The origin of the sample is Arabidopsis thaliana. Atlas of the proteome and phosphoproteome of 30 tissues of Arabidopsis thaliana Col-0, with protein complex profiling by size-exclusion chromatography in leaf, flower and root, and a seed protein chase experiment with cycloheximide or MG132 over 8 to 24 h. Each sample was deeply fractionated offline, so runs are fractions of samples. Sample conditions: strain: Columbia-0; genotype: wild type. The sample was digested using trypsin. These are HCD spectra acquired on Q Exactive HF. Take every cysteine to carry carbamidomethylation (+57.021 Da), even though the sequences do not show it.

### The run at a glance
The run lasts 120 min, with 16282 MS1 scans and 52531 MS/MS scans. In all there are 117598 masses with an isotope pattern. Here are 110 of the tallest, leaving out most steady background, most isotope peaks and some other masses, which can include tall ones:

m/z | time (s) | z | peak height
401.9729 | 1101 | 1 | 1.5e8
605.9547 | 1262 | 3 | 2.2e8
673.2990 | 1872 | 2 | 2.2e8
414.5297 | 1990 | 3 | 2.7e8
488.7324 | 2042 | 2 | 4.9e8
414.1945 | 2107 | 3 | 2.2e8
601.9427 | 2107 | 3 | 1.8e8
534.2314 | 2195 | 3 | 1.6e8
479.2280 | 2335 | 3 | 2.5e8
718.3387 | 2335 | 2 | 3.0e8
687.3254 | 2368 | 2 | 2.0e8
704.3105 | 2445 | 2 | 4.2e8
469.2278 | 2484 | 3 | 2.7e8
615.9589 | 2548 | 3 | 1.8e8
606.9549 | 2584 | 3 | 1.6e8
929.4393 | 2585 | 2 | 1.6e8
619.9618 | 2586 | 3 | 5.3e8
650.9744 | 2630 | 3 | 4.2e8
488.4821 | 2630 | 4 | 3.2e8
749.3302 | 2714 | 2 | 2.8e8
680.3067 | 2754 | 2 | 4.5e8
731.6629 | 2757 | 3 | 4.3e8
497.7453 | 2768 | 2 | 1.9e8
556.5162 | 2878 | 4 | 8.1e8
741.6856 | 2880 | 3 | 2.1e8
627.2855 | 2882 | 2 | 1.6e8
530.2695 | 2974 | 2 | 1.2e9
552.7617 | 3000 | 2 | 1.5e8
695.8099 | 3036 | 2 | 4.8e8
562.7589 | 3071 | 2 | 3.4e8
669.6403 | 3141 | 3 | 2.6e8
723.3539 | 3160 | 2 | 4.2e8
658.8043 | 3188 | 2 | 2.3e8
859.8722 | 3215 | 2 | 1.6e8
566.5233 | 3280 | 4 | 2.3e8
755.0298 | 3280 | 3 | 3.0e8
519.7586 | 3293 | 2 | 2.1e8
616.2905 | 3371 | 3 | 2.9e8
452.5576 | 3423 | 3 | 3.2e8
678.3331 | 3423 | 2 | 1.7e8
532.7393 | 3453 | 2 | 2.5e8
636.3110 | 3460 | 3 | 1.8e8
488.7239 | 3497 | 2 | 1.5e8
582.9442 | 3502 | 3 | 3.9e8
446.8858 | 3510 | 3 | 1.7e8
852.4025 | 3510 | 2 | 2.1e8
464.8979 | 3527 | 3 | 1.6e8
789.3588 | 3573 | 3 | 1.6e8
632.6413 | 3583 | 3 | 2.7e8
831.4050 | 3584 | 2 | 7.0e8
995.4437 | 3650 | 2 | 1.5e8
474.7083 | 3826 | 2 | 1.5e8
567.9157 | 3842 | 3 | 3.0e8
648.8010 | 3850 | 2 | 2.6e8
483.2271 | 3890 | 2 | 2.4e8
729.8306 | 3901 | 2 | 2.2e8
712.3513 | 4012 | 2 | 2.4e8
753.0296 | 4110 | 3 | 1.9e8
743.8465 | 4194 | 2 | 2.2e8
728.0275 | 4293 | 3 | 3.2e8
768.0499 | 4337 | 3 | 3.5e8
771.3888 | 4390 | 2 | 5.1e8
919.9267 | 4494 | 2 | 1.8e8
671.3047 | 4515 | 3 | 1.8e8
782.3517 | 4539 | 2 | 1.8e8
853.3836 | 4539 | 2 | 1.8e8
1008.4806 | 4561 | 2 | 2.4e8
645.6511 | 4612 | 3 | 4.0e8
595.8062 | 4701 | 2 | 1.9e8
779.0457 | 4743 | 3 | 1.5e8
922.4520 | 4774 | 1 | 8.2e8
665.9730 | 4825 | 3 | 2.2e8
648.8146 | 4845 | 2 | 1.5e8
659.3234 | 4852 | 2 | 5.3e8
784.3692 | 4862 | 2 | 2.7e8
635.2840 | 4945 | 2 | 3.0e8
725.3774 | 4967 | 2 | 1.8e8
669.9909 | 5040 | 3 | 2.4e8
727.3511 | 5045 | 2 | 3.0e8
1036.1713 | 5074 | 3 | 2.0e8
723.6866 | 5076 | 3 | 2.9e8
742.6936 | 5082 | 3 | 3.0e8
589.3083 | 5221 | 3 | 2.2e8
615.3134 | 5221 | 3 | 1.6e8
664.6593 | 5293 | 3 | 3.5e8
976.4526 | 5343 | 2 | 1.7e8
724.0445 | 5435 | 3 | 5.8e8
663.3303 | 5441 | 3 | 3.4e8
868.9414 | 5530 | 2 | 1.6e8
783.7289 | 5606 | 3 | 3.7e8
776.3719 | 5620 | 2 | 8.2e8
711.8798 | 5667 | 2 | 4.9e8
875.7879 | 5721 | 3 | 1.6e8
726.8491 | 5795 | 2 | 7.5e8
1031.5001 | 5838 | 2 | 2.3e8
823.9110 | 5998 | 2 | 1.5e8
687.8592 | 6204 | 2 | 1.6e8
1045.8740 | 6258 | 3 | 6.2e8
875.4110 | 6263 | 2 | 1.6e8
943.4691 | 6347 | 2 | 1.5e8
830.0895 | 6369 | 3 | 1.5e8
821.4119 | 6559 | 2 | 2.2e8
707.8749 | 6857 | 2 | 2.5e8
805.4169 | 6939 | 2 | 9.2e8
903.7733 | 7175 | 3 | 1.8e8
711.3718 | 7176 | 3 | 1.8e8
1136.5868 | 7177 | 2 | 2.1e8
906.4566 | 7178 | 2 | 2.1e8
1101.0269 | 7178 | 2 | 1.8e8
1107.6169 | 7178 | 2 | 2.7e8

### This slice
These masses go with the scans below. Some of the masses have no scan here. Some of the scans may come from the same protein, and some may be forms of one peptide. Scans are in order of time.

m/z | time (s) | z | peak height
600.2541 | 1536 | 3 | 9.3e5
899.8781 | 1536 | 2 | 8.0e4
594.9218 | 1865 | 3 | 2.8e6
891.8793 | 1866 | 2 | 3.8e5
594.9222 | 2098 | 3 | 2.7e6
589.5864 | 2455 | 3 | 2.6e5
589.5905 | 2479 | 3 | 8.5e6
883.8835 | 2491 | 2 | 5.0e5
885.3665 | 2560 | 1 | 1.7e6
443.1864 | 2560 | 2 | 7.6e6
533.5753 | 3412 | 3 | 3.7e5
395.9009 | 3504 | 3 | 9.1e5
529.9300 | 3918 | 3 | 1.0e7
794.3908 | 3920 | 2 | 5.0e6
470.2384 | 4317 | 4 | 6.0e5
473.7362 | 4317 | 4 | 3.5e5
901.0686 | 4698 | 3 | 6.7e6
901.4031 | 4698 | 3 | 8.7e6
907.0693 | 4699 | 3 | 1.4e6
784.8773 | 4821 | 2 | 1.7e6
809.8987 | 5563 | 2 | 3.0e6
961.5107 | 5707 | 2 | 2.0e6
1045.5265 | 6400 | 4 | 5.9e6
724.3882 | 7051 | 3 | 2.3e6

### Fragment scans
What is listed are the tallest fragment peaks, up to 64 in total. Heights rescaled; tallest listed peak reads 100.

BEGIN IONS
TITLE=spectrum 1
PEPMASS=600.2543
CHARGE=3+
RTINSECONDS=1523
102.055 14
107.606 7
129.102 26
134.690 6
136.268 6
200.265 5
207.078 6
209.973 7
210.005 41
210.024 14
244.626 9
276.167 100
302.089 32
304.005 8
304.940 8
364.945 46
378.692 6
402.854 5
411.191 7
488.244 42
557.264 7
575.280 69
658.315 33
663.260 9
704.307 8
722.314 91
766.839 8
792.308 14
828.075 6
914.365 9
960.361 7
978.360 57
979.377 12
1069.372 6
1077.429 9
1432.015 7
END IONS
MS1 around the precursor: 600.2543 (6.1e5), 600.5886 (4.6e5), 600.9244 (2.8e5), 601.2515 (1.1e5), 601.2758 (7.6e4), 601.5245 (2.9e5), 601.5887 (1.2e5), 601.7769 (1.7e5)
Sequence: KM[+15.9949]EEEEEGVM[+15.9949]SPDTR, probability 99%
Interpreted peaks:
y2 276.167
y4 488.244
y4(2+) 244.626
y5 575.280
y6 722.314
y7(2+) 411.191
b5 663.260
b6 792.308
b8 978.360
b9 1077.429
y5-H2O 557.264
y6-CH4SO 658.315
y6-H2O 704.307
b8-CH4SO 914.365
b8-H2O 960.361
E immonium 102.055

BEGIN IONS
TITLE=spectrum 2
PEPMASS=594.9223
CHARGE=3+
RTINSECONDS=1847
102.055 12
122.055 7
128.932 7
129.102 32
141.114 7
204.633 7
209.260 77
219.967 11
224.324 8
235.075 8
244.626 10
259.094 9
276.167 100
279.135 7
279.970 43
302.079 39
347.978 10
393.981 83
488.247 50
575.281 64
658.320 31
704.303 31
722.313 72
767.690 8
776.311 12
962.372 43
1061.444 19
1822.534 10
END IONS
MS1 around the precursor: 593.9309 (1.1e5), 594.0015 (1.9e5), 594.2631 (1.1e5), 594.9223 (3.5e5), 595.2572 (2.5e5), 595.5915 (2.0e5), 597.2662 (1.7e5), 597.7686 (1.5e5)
Relative to scan 1, this peptide measures about 16.00 Da lighter. Shared peaks include scan 1's y2, y4, y4(2+), y5 and y6. Shifted by that mass: scan 1's b6 to 776.311, b8 to 962.372, b9 to 1061.444.
Sequence: KMEEEEEGVM[+15.9949]SPDTR, probability 90%
Interpreted peaks:
y2 276.167
y4 488.247
y4(2+) 244.626
y5 575.281
y6 722.313
b6 776.311
b8 962.372
b9 1061.444
y5-H2O(2+) 279.135
y6-H2O 704.303
internal M[+15.9949]S 235.075
internal EE 259.094
E immonium 102.055

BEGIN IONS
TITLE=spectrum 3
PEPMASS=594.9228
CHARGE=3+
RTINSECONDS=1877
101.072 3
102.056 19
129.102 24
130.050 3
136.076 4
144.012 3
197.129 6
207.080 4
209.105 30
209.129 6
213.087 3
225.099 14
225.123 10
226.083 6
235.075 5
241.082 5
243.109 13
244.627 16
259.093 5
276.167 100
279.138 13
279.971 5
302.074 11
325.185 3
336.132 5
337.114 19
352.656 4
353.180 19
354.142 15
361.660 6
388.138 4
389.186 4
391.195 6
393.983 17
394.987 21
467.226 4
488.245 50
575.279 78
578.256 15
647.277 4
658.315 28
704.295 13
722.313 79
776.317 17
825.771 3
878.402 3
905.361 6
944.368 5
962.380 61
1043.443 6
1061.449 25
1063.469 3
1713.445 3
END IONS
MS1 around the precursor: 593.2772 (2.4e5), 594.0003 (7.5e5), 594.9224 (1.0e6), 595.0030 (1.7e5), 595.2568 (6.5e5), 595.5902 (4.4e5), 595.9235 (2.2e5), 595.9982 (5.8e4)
Same precursor as scan 2. The peaks in common include scan 2's b6, b8, b9, y2, y4, y4(2+), y5 and y6.
Sequence: KMEEEEEGVM[+15.9949]SPDTR, probability 99%
Interpreted peaks:
y2 276.167
y3 391.195
y4 488.245
y4(2+) 244.627
y5 575.279
y6 722.313
y6(2+) 361.660
y8 878.402
b3 389.186
b5 647.277
b6 776.317
b7 905.361
b8 962.380
b9 1061.449
y5-H2O(2+) 279.138
y6-CH4SO 658.315
y6-H2O 704.295
y6-H2O(2+) 352.656
b8-H2O 944.368
b9-H2O 1043.443
internal M[+15.9949]S-CO 207.080
internal PD 213.087
internal M[+15.9949]S 235.075
internal EE-H2O 241.082
internal EE 259.093
internal EEE 388.138
E immonium 102.056

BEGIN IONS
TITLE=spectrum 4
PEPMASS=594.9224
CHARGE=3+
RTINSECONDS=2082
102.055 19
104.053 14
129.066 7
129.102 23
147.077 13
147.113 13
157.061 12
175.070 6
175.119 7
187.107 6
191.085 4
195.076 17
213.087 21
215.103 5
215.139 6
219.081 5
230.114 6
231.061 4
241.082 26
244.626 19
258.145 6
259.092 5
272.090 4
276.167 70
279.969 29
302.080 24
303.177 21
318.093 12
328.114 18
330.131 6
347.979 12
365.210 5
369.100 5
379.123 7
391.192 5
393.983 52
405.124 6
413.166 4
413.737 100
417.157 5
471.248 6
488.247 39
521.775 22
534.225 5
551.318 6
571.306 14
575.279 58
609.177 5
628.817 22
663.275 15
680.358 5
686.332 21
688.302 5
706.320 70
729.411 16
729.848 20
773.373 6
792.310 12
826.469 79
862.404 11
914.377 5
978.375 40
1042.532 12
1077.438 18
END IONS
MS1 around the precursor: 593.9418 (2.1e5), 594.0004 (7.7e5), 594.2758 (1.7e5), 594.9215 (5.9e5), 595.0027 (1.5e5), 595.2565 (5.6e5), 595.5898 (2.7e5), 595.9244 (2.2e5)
The same precursor as scan 2, but 4 min later. A modification may sit on another residue here, which would move the fragments between the two sites. The peaks in common include scan 2's y2, y4, y4(2+) and y5.
Sequence: KM[+15.9949]EEEEEGVMSPDTR, probability 99%
Interpreted peaks:
y1 175.119
y2 276.167
y3 391.192
y4 488.247
y4(2+) 244.626
y5 575.279
y6 706.320
y8 862.404
b4 534.225
b6 792.310
b8 978.375
b9 1077.438
y6-H2O 688.302
b8-CH4SO 914.377
E immonium 102.055
M immonium 104.053

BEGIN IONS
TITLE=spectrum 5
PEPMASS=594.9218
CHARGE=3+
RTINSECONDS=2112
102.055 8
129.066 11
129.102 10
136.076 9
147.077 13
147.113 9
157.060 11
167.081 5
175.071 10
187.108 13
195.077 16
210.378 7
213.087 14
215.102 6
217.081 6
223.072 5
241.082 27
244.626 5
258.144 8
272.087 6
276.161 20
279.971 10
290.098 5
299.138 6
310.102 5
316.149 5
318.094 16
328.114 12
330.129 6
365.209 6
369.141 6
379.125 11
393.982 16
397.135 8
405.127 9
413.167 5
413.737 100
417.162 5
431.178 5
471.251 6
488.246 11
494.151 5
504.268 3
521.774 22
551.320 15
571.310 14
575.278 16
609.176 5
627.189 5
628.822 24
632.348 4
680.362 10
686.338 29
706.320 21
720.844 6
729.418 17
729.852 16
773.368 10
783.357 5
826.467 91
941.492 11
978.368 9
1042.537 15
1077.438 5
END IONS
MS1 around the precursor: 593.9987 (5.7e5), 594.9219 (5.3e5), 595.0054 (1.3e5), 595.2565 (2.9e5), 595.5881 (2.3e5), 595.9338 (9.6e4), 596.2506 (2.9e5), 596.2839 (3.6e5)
Same precursor as scan 2, but 4 min later. A modification may sit on another residue here, which would move the fragments between the two sites. Recurring here: scan 2's y4, y4(2+) and y5.
Sequence: KM[+15.9949]EEEEEGVMSPDTR, probability 90%
Interpreted peaks:
y4 488.246
y4(2+) 244.626
y5 575.278
y6 706.320
b8 978.368
b9 1077.438
E immonium 102.055

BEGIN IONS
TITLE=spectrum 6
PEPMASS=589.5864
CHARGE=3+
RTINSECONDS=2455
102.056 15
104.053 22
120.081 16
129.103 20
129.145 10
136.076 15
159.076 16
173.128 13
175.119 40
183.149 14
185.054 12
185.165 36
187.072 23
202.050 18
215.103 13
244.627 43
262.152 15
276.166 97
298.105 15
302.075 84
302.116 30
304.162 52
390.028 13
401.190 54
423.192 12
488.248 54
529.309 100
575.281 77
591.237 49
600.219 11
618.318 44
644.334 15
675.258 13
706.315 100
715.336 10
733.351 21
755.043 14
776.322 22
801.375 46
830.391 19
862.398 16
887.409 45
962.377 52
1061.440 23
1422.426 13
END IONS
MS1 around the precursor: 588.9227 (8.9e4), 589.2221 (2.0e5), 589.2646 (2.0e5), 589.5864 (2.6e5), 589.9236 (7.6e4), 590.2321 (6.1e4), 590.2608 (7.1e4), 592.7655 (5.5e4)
Relative to scan 5, this peptide measures about 16.01 Da lighter. Recurring here: that scan's y4, y4(2+), y5 and y6. Moved by the same mass: scan 5's b8 to 962.377, b9 to 1061.440.
Sequence: KMEEEEEGVMSPDTR, probability 90%
Interpreted peaks:
y1 175.119
y2 276.166
y4 488.248
y4(2+) 244.627
y5 575.281
y6 706.315
y8 862.398
b6 776.322
b8 962.377
b9 1061.440
y8-NH3(2+) 423.192
E immonium 102.056
M immonium 104.053

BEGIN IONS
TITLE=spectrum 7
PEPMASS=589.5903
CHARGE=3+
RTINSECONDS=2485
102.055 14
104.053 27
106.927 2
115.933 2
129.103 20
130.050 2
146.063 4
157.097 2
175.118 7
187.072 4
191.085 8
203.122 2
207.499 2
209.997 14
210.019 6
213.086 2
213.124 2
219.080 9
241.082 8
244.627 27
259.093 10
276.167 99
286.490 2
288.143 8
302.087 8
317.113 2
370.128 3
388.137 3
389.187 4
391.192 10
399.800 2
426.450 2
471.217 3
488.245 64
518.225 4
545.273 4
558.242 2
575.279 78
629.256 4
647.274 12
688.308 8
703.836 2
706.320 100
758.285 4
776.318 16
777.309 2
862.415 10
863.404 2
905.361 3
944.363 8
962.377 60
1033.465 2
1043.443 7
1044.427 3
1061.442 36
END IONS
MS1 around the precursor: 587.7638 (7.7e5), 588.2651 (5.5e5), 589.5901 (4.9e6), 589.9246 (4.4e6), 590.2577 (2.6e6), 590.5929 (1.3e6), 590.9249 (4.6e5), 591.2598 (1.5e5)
Same precursor as scan 6. The peaks in common include that scan's b9, y1, y2, y4, y4(2+), y5, y6 and y8.
Sequence: KMEEEEEGVMSPDTR, probability 99%
Interpreted peaks:
y1 175.118
y2 276.167
y3 391.192
y4 488.245
y4(2+) 244.627
y5 575.279
y5(2+) 288.143
y6 706.320
y8 862.415
b3 389.187
b4 518.225
b5 647.274
b6 776.318
b7 905.361
b8 962.377
b9 1061.442
y4-NH3 471.217
y5-NH3 558.242
y6-H2O 688.308
b5-H2O 629.256
b8-H2O 944.363
b9-H2O 1043.443
b9-NH3 1044.427
internal GV-CO 129.103
internal GV 157.097
internal EG 187.072
internal MS-CO 191.085
internal PD 213.086
internal MS 219.080
internal EE-H2O 241.082
internal EE 259.093
internal EEE 388.137
E immonium 102.055
M immonium 104.053

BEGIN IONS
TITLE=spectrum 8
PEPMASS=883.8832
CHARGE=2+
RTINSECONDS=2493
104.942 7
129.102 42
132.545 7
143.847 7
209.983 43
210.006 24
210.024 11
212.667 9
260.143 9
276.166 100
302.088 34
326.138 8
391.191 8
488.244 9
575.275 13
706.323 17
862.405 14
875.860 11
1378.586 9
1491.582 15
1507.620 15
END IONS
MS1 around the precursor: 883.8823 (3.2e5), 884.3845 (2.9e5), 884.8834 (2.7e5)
The same neutral mass as scan 7, at another charge and at about the same time. Shared peaks include scan 7's y2, y3, y4, y5, y6 and y8.
Sequence: KMEEEEEGVMSPDTR, probability 99%
Interpreted peaks:
y2 276.166
y3 391.191
y4 488.244
y5 575.275
y6 706.323
y8 862.405
y12 1378.586
y13 1507.620
b2 260.143
b13 1491.582

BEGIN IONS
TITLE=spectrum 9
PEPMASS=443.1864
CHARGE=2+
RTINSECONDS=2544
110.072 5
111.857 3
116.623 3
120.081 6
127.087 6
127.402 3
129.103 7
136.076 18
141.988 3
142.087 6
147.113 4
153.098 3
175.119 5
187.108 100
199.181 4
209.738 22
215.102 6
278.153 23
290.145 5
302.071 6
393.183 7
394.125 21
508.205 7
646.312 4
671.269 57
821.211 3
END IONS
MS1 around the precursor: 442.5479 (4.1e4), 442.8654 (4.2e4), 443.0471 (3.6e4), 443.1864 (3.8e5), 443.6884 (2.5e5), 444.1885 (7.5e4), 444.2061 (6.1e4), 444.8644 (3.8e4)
Sequence: DVYDDMK, probability 99%
Interpreted peaks:
y1 147.113
y2 278.153
y3 393.183
y4 508.205
y5 671.269
b2 215.102
y1-H2O 129.103
a2 187.108
internal YDD 394.125
Y immonium 136.076

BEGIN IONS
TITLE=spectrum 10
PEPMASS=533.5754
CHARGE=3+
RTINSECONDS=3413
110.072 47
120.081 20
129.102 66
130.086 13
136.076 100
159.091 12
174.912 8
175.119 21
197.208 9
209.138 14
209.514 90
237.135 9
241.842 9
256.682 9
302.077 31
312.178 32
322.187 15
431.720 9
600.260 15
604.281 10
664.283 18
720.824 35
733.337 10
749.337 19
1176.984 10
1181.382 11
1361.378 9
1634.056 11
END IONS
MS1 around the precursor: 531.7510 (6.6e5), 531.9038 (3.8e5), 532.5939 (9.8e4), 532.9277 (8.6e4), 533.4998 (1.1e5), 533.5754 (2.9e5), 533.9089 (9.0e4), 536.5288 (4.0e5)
Sequence: TGLEEEDRMSEFR, probability 90%
Interpreted peaks:
y1 175.119
y2 322.187
y10(2+) 664.283
y11(2+) 720.824
y12(2+) 749.337
F immonium 120.081

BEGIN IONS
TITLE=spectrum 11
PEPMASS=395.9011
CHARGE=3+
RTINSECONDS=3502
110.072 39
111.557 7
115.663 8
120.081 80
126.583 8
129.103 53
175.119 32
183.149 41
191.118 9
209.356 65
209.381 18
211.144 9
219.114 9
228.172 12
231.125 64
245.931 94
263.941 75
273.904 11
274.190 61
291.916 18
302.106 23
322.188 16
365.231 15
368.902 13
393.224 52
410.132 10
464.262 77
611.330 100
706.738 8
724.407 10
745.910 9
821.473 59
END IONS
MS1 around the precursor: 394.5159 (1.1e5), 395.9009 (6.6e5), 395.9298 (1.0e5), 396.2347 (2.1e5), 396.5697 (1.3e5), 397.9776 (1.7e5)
Sequence: VKHPLFAAFR, probability 99%
Interpreted peaks:
y1 175.119
y2 322.188
y3 393.224
y4 464.262
y5 611.330
y6 724.407
y7 821.473
b2 228.172
b3 365.231
b2-NH3 211.144
internal FA-CO 191.118
internal FA 219.114
H immonium 110.072
F immonium 120.081

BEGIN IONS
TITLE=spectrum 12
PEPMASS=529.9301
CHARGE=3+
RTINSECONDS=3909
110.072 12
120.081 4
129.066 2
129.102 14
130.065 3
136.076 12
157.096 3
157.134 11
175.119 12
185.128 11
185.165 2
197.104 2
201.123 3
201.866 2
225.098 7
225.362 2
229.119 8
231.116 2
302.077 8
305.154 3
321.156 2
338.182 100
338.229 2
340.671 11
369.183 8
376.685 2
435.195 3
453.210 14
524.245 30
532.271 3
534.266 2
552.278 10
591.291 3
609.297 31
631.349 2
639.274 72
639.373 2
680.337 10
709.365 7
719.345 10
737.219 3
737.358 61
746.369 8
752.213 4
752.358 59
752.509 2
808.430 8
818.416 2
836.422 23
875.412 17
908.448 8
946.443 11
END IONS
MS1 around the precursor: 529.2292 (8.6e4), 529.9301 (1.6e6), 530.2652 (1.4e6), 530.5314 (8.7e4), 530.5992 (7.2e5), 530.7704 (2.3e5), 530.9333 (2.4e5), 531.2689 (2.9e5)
Sequence: HSIDVGAGVIDADYR, probability 99%
Interpreted peaks:
y1 175.119
y4 524.245
y5 639.274
y6 752.358
y6(2+) 376.685
y8 908.448
b2 225.098
b3 338.182
b4 453.210
b5 552.278
b6 609.297
b6(2+) 305.154
b7 680.337
b7(2+) 340.671
b8 737.358
b8(2+) 369.183
b9 836.422
y2-NH3 321.156
b4-H2O 435.195
b5-H2O 534.266
b6-H2O 591.291
b8-H2O 719.345
b9-H2O 818.416
a2 197.104
a8 709.365
a9 808.430
internal GA 129.066
internal VG-CO 129.102
internal VG 157.096
internal SI 201.123
internal ID 229.119
H immonium 110.072
Y immonium 136.076
Likely also present: LAEDVDLER/2 at m/z 530.27, with b2 185.128, y4 532.271, y6 746.369, y7 875.412, y8 946.443

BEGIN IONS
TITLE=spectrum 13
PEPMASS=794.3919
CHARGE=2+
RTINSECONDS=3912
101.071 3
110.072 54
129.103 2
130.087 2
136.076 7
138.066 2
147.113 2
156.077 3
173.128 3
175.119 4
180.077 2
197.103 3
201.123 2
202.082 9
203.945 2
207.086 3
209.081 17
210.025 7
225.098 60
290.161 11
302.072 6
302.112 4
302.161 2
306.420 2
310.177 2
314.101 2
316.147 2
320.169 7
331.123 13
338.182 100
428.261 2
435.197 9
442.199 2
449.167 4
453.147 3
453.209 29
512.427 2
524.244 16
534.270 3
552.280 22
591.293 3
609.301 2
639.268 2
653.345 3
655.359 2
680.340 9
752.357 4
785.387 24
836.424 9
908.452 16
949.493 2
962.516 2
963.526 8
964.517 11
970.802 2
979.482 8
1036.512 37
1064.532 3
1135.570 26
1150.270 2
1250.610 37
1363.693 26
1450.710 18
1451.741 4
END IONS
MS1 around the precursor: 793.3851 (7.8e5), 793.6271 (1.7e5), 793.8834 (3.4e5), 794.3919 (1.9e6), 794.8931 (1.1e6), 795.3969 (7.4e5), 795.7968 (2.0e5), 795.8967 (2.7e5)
Same neutral mass as scan 12, at another charge and at about the same time. The peaks in common include scan 12's b6, b7, b9, y1, y4, y5, y6 and y8.
Sequence: HSIDVGAGVIDADYR, probability 99%
Interpreted peaks:
y1 175.119
y4 524.244
y5 639.268
y6 752.357
y8 908.452
y9 979.482
y10 1036.512
y13 1363.693
y14 1450.710
b2 225.098
b3 338.182
b4 453.209
b5 552.280
b6 609.301
b7 680.340
b9 836.424
b10 949.493
b11 1064.532
b12 1135.570
b13 1250.610
b2-H2O 207.086
b3-H2O 320.169
b4-H2O 435.197
b5-H2O 534.270
b6-H2O 591.293
a2 197.103
p-H2O(2+) 785.387
internal SI-CO 173.128
internal SI 201.123
H immonium 110.072
Y immonium 136.076

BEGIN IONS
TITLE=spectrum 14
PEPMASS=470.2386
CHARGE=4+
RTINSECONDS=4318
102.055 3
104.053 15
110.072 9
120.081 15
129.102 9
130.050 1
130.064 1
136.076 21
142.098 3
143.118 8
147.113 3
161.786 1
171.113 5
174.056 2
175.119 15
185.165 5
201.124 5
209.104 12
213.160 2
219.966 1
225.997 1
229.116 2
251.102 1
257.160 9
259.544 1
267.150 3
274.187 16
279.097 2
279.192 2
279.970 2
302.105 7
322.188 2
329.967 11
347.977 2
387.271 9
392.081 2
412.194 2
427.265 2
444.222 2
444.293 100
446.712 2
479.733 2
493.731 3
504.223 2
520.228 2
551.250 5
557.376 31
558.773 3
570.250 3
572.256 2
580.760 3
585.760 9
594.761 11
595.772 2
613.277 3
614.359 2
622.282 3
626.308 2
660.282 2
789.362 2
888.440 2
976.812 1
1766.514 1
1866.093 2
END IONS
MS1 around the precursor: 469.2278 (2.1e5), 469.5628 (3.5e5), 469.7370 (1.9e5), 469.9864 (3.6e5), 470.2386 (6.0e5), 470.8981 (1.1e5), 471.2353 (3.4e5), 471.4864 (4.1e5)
Sequence: HALKDEEYDSMLGIVR via the M+2 peak, probability 99%
Interpreted peaks:
y1 175.119
y2 274.187
y3 387.271
y4 444.293
y5 557.376
y5(2+) 279.192
b2 209.104
b3 322.188
b8(2+) 493.731
b9(2+) 551.250
b10(2+) 594.761
b11(2+) 660.282
y2-NH3 257.160
y4-NH3 427.265
b10-H2O(2+) 585.760
internal LG-CO 143.118
internal LG 171.113
internal IV-CO 185.165
internal IV 213.160
internal YD-CO 251.102
internal YD 279.097
E immonium 102.055
M immonium 104.053
H immonium 110.072
Y immonium 136.076

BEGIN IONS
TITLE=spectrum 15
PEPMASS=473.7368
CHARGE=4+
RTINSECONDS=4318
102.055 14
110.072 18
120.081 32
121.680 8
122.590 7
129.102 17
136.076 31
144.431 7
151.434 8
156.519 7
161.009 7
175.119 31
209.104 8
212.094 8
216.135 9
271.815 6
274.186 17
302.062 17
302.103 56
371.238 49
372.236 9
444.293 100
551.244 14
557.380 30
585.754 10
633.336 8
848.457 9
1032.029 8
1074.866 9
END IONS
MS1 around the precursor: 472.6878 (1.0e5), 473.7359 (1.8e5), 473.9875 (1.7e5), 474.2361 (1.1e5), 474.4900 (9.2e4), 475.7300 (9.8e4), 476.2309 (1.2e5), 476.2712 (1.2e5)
Sequence: HALKDEEYDSM[+15.9949]LGIVR, probability 90%
Interpreted peaks:
y1 175.119
y2 274.186
y4 444.293
y5 557.380
b2 209.104
b9(2+) 551.244
b10-H2O(2+) 585.754
E immonium 102.055
H immonium 110.072
Y immonium 136.076

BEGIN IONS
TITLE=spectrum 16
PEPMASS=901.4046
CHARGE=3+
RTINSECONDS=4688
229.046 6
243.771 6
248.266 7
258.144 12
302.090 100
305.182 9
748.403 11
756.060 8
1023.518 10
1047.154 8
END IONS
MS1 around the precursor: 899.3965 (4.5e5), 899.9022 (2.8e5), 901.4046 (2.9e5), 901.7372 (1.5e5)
Sequence: SGIMEIEREDNDECFQGCIIGTK via the M+1 peak, probability 60%
Interpreted peaks:
y3 305.182
y7 748.403
y9 1023.518
b3 258.144

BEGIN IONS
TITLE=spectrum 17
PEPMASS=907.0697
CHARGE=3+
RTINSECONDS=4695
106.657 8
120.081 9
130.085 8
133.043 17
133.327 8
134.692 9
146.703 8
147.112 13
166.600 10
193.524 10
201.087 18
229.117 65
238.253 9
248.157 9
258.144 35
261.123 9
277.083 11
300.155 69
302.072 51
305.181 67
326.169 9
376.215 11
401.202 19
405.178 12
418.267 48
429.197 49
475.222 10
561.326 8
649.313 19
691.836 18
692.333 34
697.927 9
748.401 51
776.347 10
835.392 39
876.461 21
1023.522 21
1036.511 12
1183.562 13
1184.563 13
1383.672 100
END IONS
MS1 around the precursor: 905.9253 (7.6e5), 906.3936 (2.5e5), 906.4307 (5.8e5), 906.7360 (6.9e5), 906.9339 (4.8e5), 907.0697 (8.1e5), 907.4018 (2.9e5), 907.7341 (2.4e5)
Sequence: SGIM[+15.9949]EIEREDNDECFQGCIIGTK via the M+2 peak, probability 95%
Interpreted peaks:
y1 147.112
y2 248.157
y3 305.181
y4 418.267
y7 748.401
y8 876.461
y9 1023.522
y10 1183.562
b3 258.144
b4 405.178
b7 776.347
y1-NH3 130.085
F immonium 120.081
C(cam) immonium 133.043
y10 13C 1184.563

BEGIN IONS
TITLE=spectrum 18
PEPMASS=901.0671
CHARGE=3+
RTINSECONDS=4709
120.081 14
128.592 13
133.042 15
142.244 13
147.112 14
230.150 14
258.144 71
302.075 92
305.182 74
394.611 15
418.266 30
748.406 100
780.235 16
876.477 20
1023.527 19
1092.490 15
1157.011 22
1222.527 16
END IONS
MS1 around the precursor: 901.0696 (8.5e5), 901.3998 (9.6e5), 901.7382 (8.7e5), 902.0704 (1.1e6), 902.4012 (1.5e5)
Sequence: SGIMEIEREDNDECFQGCIIGTK, probability 90%
Interpreted peaks:
y1 147.112
y3 305.182
y4 418.266
y7 748.406
y9 1023.527
y18(2+) 1092.490
y19(2+) 1157.011
y20(2+) 1222.527
b3 258.144
a3 230.150
F immonium 120.081
C(cam) immonium 133.042

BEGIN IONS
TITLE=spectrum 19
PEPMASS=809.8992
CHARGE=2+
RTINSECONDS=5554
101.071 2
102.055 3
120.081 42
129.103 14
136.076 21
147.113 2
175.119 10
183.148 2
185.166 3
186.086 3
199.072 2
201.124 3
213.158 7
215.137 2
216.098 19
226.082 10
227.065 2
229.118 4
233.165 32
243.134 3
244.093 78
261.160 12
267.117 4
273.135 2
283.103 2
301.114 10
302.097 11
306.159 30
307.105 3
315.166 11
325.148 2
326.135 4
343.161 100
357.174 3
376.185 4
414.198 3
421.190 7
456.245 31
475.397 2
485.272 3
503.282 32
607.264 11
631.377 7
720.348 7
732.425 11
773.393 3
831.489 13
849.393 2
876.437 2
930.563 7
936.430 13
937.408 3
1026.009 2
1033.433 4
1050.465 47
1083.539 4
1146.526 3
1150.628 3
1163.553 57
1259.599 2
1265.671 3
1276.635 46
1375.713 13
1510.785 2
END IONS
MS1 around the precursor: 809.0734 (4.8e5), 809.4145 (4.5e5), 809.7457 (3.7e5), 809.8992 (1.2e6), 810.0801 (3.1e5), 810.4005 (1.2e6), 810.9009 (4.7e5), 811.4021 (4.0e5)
Sequence: NEVIINSEIWDMR, probability 99%
Interpreted peaks:
y1 175.119
y2 306.159
y3 421.190
y4 607.264
y5 720.348
y6 849.393
y7 936.430
y8 1050.465
y9 1163.553
y10 1276.635
y11 1375.713
b2 244.093
b3 343.161
b4 456.245
y8-NH3 1033.433
y9-NH3 1146.526
y10-NH3 1259.599
b2-H2O 226.082
b2-NH3 227.065
b3-H2O 325.148
b3-NH3 326.135
a2 216.098
a3 315.166
internal VI-CO 185.166
internal EV-CO 201.124
internal VI 213.158
internal EI-CO 215.137
internal EV 229.118
internal EI 243.134
E immonium 102.055
Likely also present: FLDGQLELDEDGYVVTKPGTTK/3 at m/z 809.08, with y1 147.113, b2 261.160, b3 376.185, y5 503.282, y6 631.377, y7 732.425, y8 831.489, y9 930.563, y12 1265.671

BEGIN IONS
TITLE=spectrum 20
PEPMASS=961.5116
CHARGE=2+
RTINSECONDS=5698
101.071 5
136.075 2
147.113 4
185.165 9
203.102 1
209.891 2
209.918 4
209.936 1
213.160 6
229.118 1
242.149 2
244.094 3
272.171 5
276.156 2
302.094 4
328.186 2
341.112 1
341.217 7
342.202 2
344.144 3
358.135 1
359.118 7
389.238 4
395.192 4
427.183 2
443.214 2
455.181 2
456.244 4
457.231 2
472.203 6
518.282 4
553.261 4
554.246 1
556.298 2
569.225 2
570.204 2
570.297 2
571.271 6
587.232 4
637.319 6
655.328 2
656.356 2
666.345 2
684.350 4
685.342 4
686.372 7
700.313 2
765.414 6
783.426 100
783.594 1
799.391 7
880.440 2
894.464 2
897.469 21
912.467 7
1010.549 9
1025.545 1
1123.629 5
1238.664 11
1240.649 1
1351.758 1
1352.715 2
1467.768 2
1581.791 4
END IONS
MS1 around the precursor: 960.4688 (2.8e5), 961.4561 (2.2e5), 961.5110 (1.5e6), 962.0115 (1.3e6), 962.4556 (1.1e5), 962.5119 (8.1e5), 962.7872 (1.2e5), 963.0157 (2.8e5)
Sequence: VLQN[+0.9840]DIDLLNPPAELEK, probability 95%
Interpreted peaks:
y1 147.113
y2 276.156
y3 389.238
y4 518.282
y6 686.372
y7 783.426
y8 897.469
y9 1010.549
y10 1123.629
y11 1238.664
y12 1351.758
y14 1581.791
b2 213.160
b3 341.217
b4 456.244
b5 571.271
b6 684.350
b7 799.391
b8 912.467
b9 1025.545
y7-H2O 765.414
y8-NH3 880.440
b5-H2O 553.261
b5-NH3 554.246
b6-H2O 666.345
b8-H2O 894.464
a2 185.165
internal DI 229.118
internal LQ 242.149
internal QN[+0.9840] 244.094
internal IDL 342.202
internal N[+0.9840]DI 344.144
internal QN[+0.9840]D 359.118
internal PPAE 395.192
internal AELE 443.214
internal DIDL 457.231
internal LQN[+0.9840]D 472.203
internal PPAELE 637.319
Q immonium 101.071

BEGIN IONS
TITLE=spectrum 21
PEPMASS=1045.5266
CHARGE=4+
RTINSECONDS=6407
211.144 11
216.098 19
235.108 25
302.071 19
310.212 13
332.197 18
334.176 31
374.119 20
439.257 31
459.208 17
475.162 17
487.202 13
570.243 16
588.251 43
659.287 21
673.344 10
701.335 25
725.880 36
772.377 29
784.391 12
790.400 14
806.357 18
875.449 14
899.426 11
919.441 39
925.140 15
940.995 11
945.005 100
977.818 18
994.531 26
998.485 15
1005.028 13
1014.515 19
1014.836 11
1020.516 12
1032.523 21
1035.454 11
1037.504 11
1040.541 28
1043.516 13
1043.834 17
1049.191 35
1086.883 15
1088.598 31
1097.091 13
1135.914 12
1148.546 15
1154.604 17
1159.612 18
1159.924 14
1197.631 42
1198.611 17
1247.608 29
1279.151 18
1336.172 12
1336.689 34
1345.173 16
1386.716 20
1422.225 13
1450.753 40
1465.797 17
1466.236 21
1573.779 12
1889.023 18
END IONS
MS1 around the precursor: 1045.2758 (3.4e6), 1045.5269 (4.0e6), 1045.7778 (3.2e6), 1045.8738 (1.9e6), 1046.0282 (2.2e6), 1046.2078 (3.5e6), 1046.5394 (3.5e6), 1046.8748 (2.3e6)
Sequence: LTDEEIAFISQSATNYSNLAQAHAAENAKPLNVIEFEK via the M+2 peak, probability 80%; else LTDEEIAFISQSATN[+0.9840]YSNLAQAHAAENAKPLNVIEFEK via the M+1 peak, probability 5%
Deamidation and a 13C precursor both add about 1 Da.
Interpreted peaks (first sequence):
y9 1088.598
y17(2+) 940.995
y18(2+) 1005.028
y19(2+) 1040.541
y20(2+) 1097.091
y22(2+) 1197.631
y23(2+) 1279.151
y24(2+) 1336.172
y25(2+) 1386.716
y26(2+) 1422.225
y29(3+) 1049.191
y30(3+) 1086.883
y31(3+) 1135.914
b4 459.208
b5 588.251
b6 701.335
b7 772.377
b8 919.441
b9 1032.523
b11 1247.608
b5-H2O 570.243
b9-H2O 1014.515
a6 673.344
internal IAF 332.197
internal DEE 374.119
internal DEEI 487.202

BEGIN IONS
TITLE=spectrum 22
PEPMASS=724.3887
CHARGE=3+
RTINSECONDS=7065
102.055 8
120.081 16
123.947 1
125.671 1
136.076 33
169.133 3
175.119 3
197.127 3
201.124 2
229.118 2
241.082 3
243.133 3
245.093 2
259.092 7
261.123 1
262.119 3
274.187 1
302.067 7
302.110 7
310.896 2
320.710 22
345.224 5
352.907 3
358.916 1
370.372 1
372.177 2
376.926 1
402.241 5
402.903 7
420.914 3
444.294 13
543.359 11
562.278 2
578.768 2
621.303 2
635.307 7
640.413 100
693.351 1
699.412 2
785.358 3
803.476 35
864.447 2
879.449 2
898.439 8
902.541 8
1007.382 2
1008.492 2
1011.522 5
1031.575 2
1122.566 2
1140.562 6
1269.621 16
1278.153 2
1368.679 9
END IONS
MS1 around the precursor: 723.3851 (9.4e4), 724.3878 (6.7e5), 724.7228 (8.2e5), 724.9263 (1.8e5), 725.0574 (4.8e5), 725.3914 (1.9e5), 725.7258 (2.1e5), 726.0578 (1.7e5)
Sequence: FNSALHDILEEVYPVVAVR, probability 99%
Interpreted peaks:
y1 175.119
y2 274.187
y3 345.224
y4 444.294
y5 543.359
y6 640.413
y6(2+) 320.710
y7 803.476
y7(2+) 402.241
y8 902.541
y9 1031.575
b2 262.119
b7 785.358
b8 898.439
b9 1011.522
b10 1140.562
b11 1269.621
b11(2+) 635.307
b12 1368.679
b2-NH3 245.093
b10-H2O 1122.566
b10-NH3(2+) 562.278
internal PV-CO 169.133
internal PV 197.127
internal DI-CO 201.124
internal DI 229.118
internal EE-H2O 241.082
internal LE 243.133
internal EE 259.092
internal YP 261.123
internal LEE 372.177
E immonium 102.055
F immonium 120.081
Y immonium 136.076

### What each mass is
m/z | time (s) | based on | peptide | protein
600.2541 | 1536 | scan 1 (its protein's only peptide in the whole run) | KM[+15.9949]EEEEEGVM[+15.9949]SPDTR | At3g56030 (rests on one peptide)
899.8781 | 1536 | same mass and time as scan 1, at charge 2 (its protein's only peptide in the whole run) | KM[+15.9949]EEEEEGVM[+15.9949]SPDTR | At3g56030 (rests on one peptide)
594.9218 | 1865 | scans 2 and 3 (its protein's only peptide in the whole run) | KMEEEEEGVM[+15.9949]SPDTR | At3g56030 (rests on one peptide)
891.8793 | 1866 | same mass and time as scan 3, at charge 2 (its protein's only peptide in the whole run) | KMEEEEEGVM[+15.9949]SPDTR | At3g56030 (rests on one peptide)
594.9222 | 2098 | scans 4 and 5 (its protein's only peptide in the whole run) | KM[+15.9949]EEEEEGVMSPDTR | At3g56030 (rests on one peptide)
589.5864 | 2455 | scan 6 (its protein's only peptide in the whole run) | KMEEEEEGVMSPDTR | At3g56030 (rests on one peptide)
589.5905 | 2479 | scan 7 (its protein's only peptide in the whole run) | KMEEEEEGVMSPDTR | At3g56030 (rests on one peptide)
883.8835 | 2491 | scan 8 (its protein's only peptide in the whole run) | KMEEEEEGVMSPDTR | At3g56030 (rests on one peptide)
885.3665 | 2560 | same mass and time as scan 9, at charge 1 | DVYDDMK | At4g35850
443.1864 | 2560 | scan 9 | DVYDDMK | At4g35850
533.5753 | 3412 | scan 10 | TGLEEEDRMSEFR | PSD
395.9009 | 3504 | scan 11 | VKHPLFAAFR | DCAF1
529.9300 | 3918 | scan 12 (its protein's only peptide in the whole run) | HSIDVGAGVIDADYR | DUT (rests on one peptide)
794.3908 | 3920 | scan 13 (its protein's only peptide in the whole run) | HSIDVGAGVIDADYR | DUT (rests on one peptide)
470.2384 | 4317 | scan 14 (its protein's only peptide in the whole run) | HALKDEEYDSMLGIVR via the M+2 peak | GAMMACA1 (rests on one peptide)
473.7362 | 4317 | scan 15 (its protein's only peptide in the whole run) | HALKDEEYDSM[+15.9949]LGIVR | GAMMACA1 (rests on one peptide)
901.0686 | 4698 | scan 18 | SGIMEIEREDNDECFQGCIIGTK | DCAF1
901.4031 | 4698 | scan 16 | SGIMEIEREDNDECFQGCIIGTK via the M+1 peak (uncertain) | DCAF1, if the peptide is right
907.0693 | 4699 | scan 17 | SGIM[+15.9949]EIEREDNDECFQGCIIGTK via the M+2 peak | DCAF1
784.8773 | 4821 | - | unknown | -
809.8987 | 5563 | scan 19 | NEVIINSEIWDMR | DCAF1
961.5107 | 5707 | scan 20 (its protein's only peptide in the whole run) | VLQN[+0.9840]DIDLLNPPAELEK | RPS27A (or a close relative) (rests on one peptide)
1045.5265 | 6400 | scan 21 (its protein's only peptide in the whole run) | LTDEEIAFISQSATNYSNLAQAHAAENAKPLNVIEFEK via the M+2 peak (uncertain) | GAMMACA1 (rests on one peptide)
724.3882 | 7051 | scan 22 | FNSALHDILEEVYPVVAVR | PSD

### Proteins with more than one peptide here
- Scans 10 and 22: 2 peptides of Exportin-T (PSD, Q7PC79). These scans cover residues 405-417 and 760-778 of its 988 residues.
- Scans 11, 17, 18 and 19: 3 peptides of DDB1- and CUL4-associated factor homolog 1 (DCAF1, Q9M086). These scans cover residues 383-405, 1648-1660 and 1705-1714 of its 1883 residues. Scan 16 may belong here too.
- Scans 14, 15 and 21: 2 peptides of Gamma carbonic anhydrase 1, mitochondrial (GAMMACA1, Q9FWR5). These scans cover residues 192-229 and 235-250 of its 275 residues.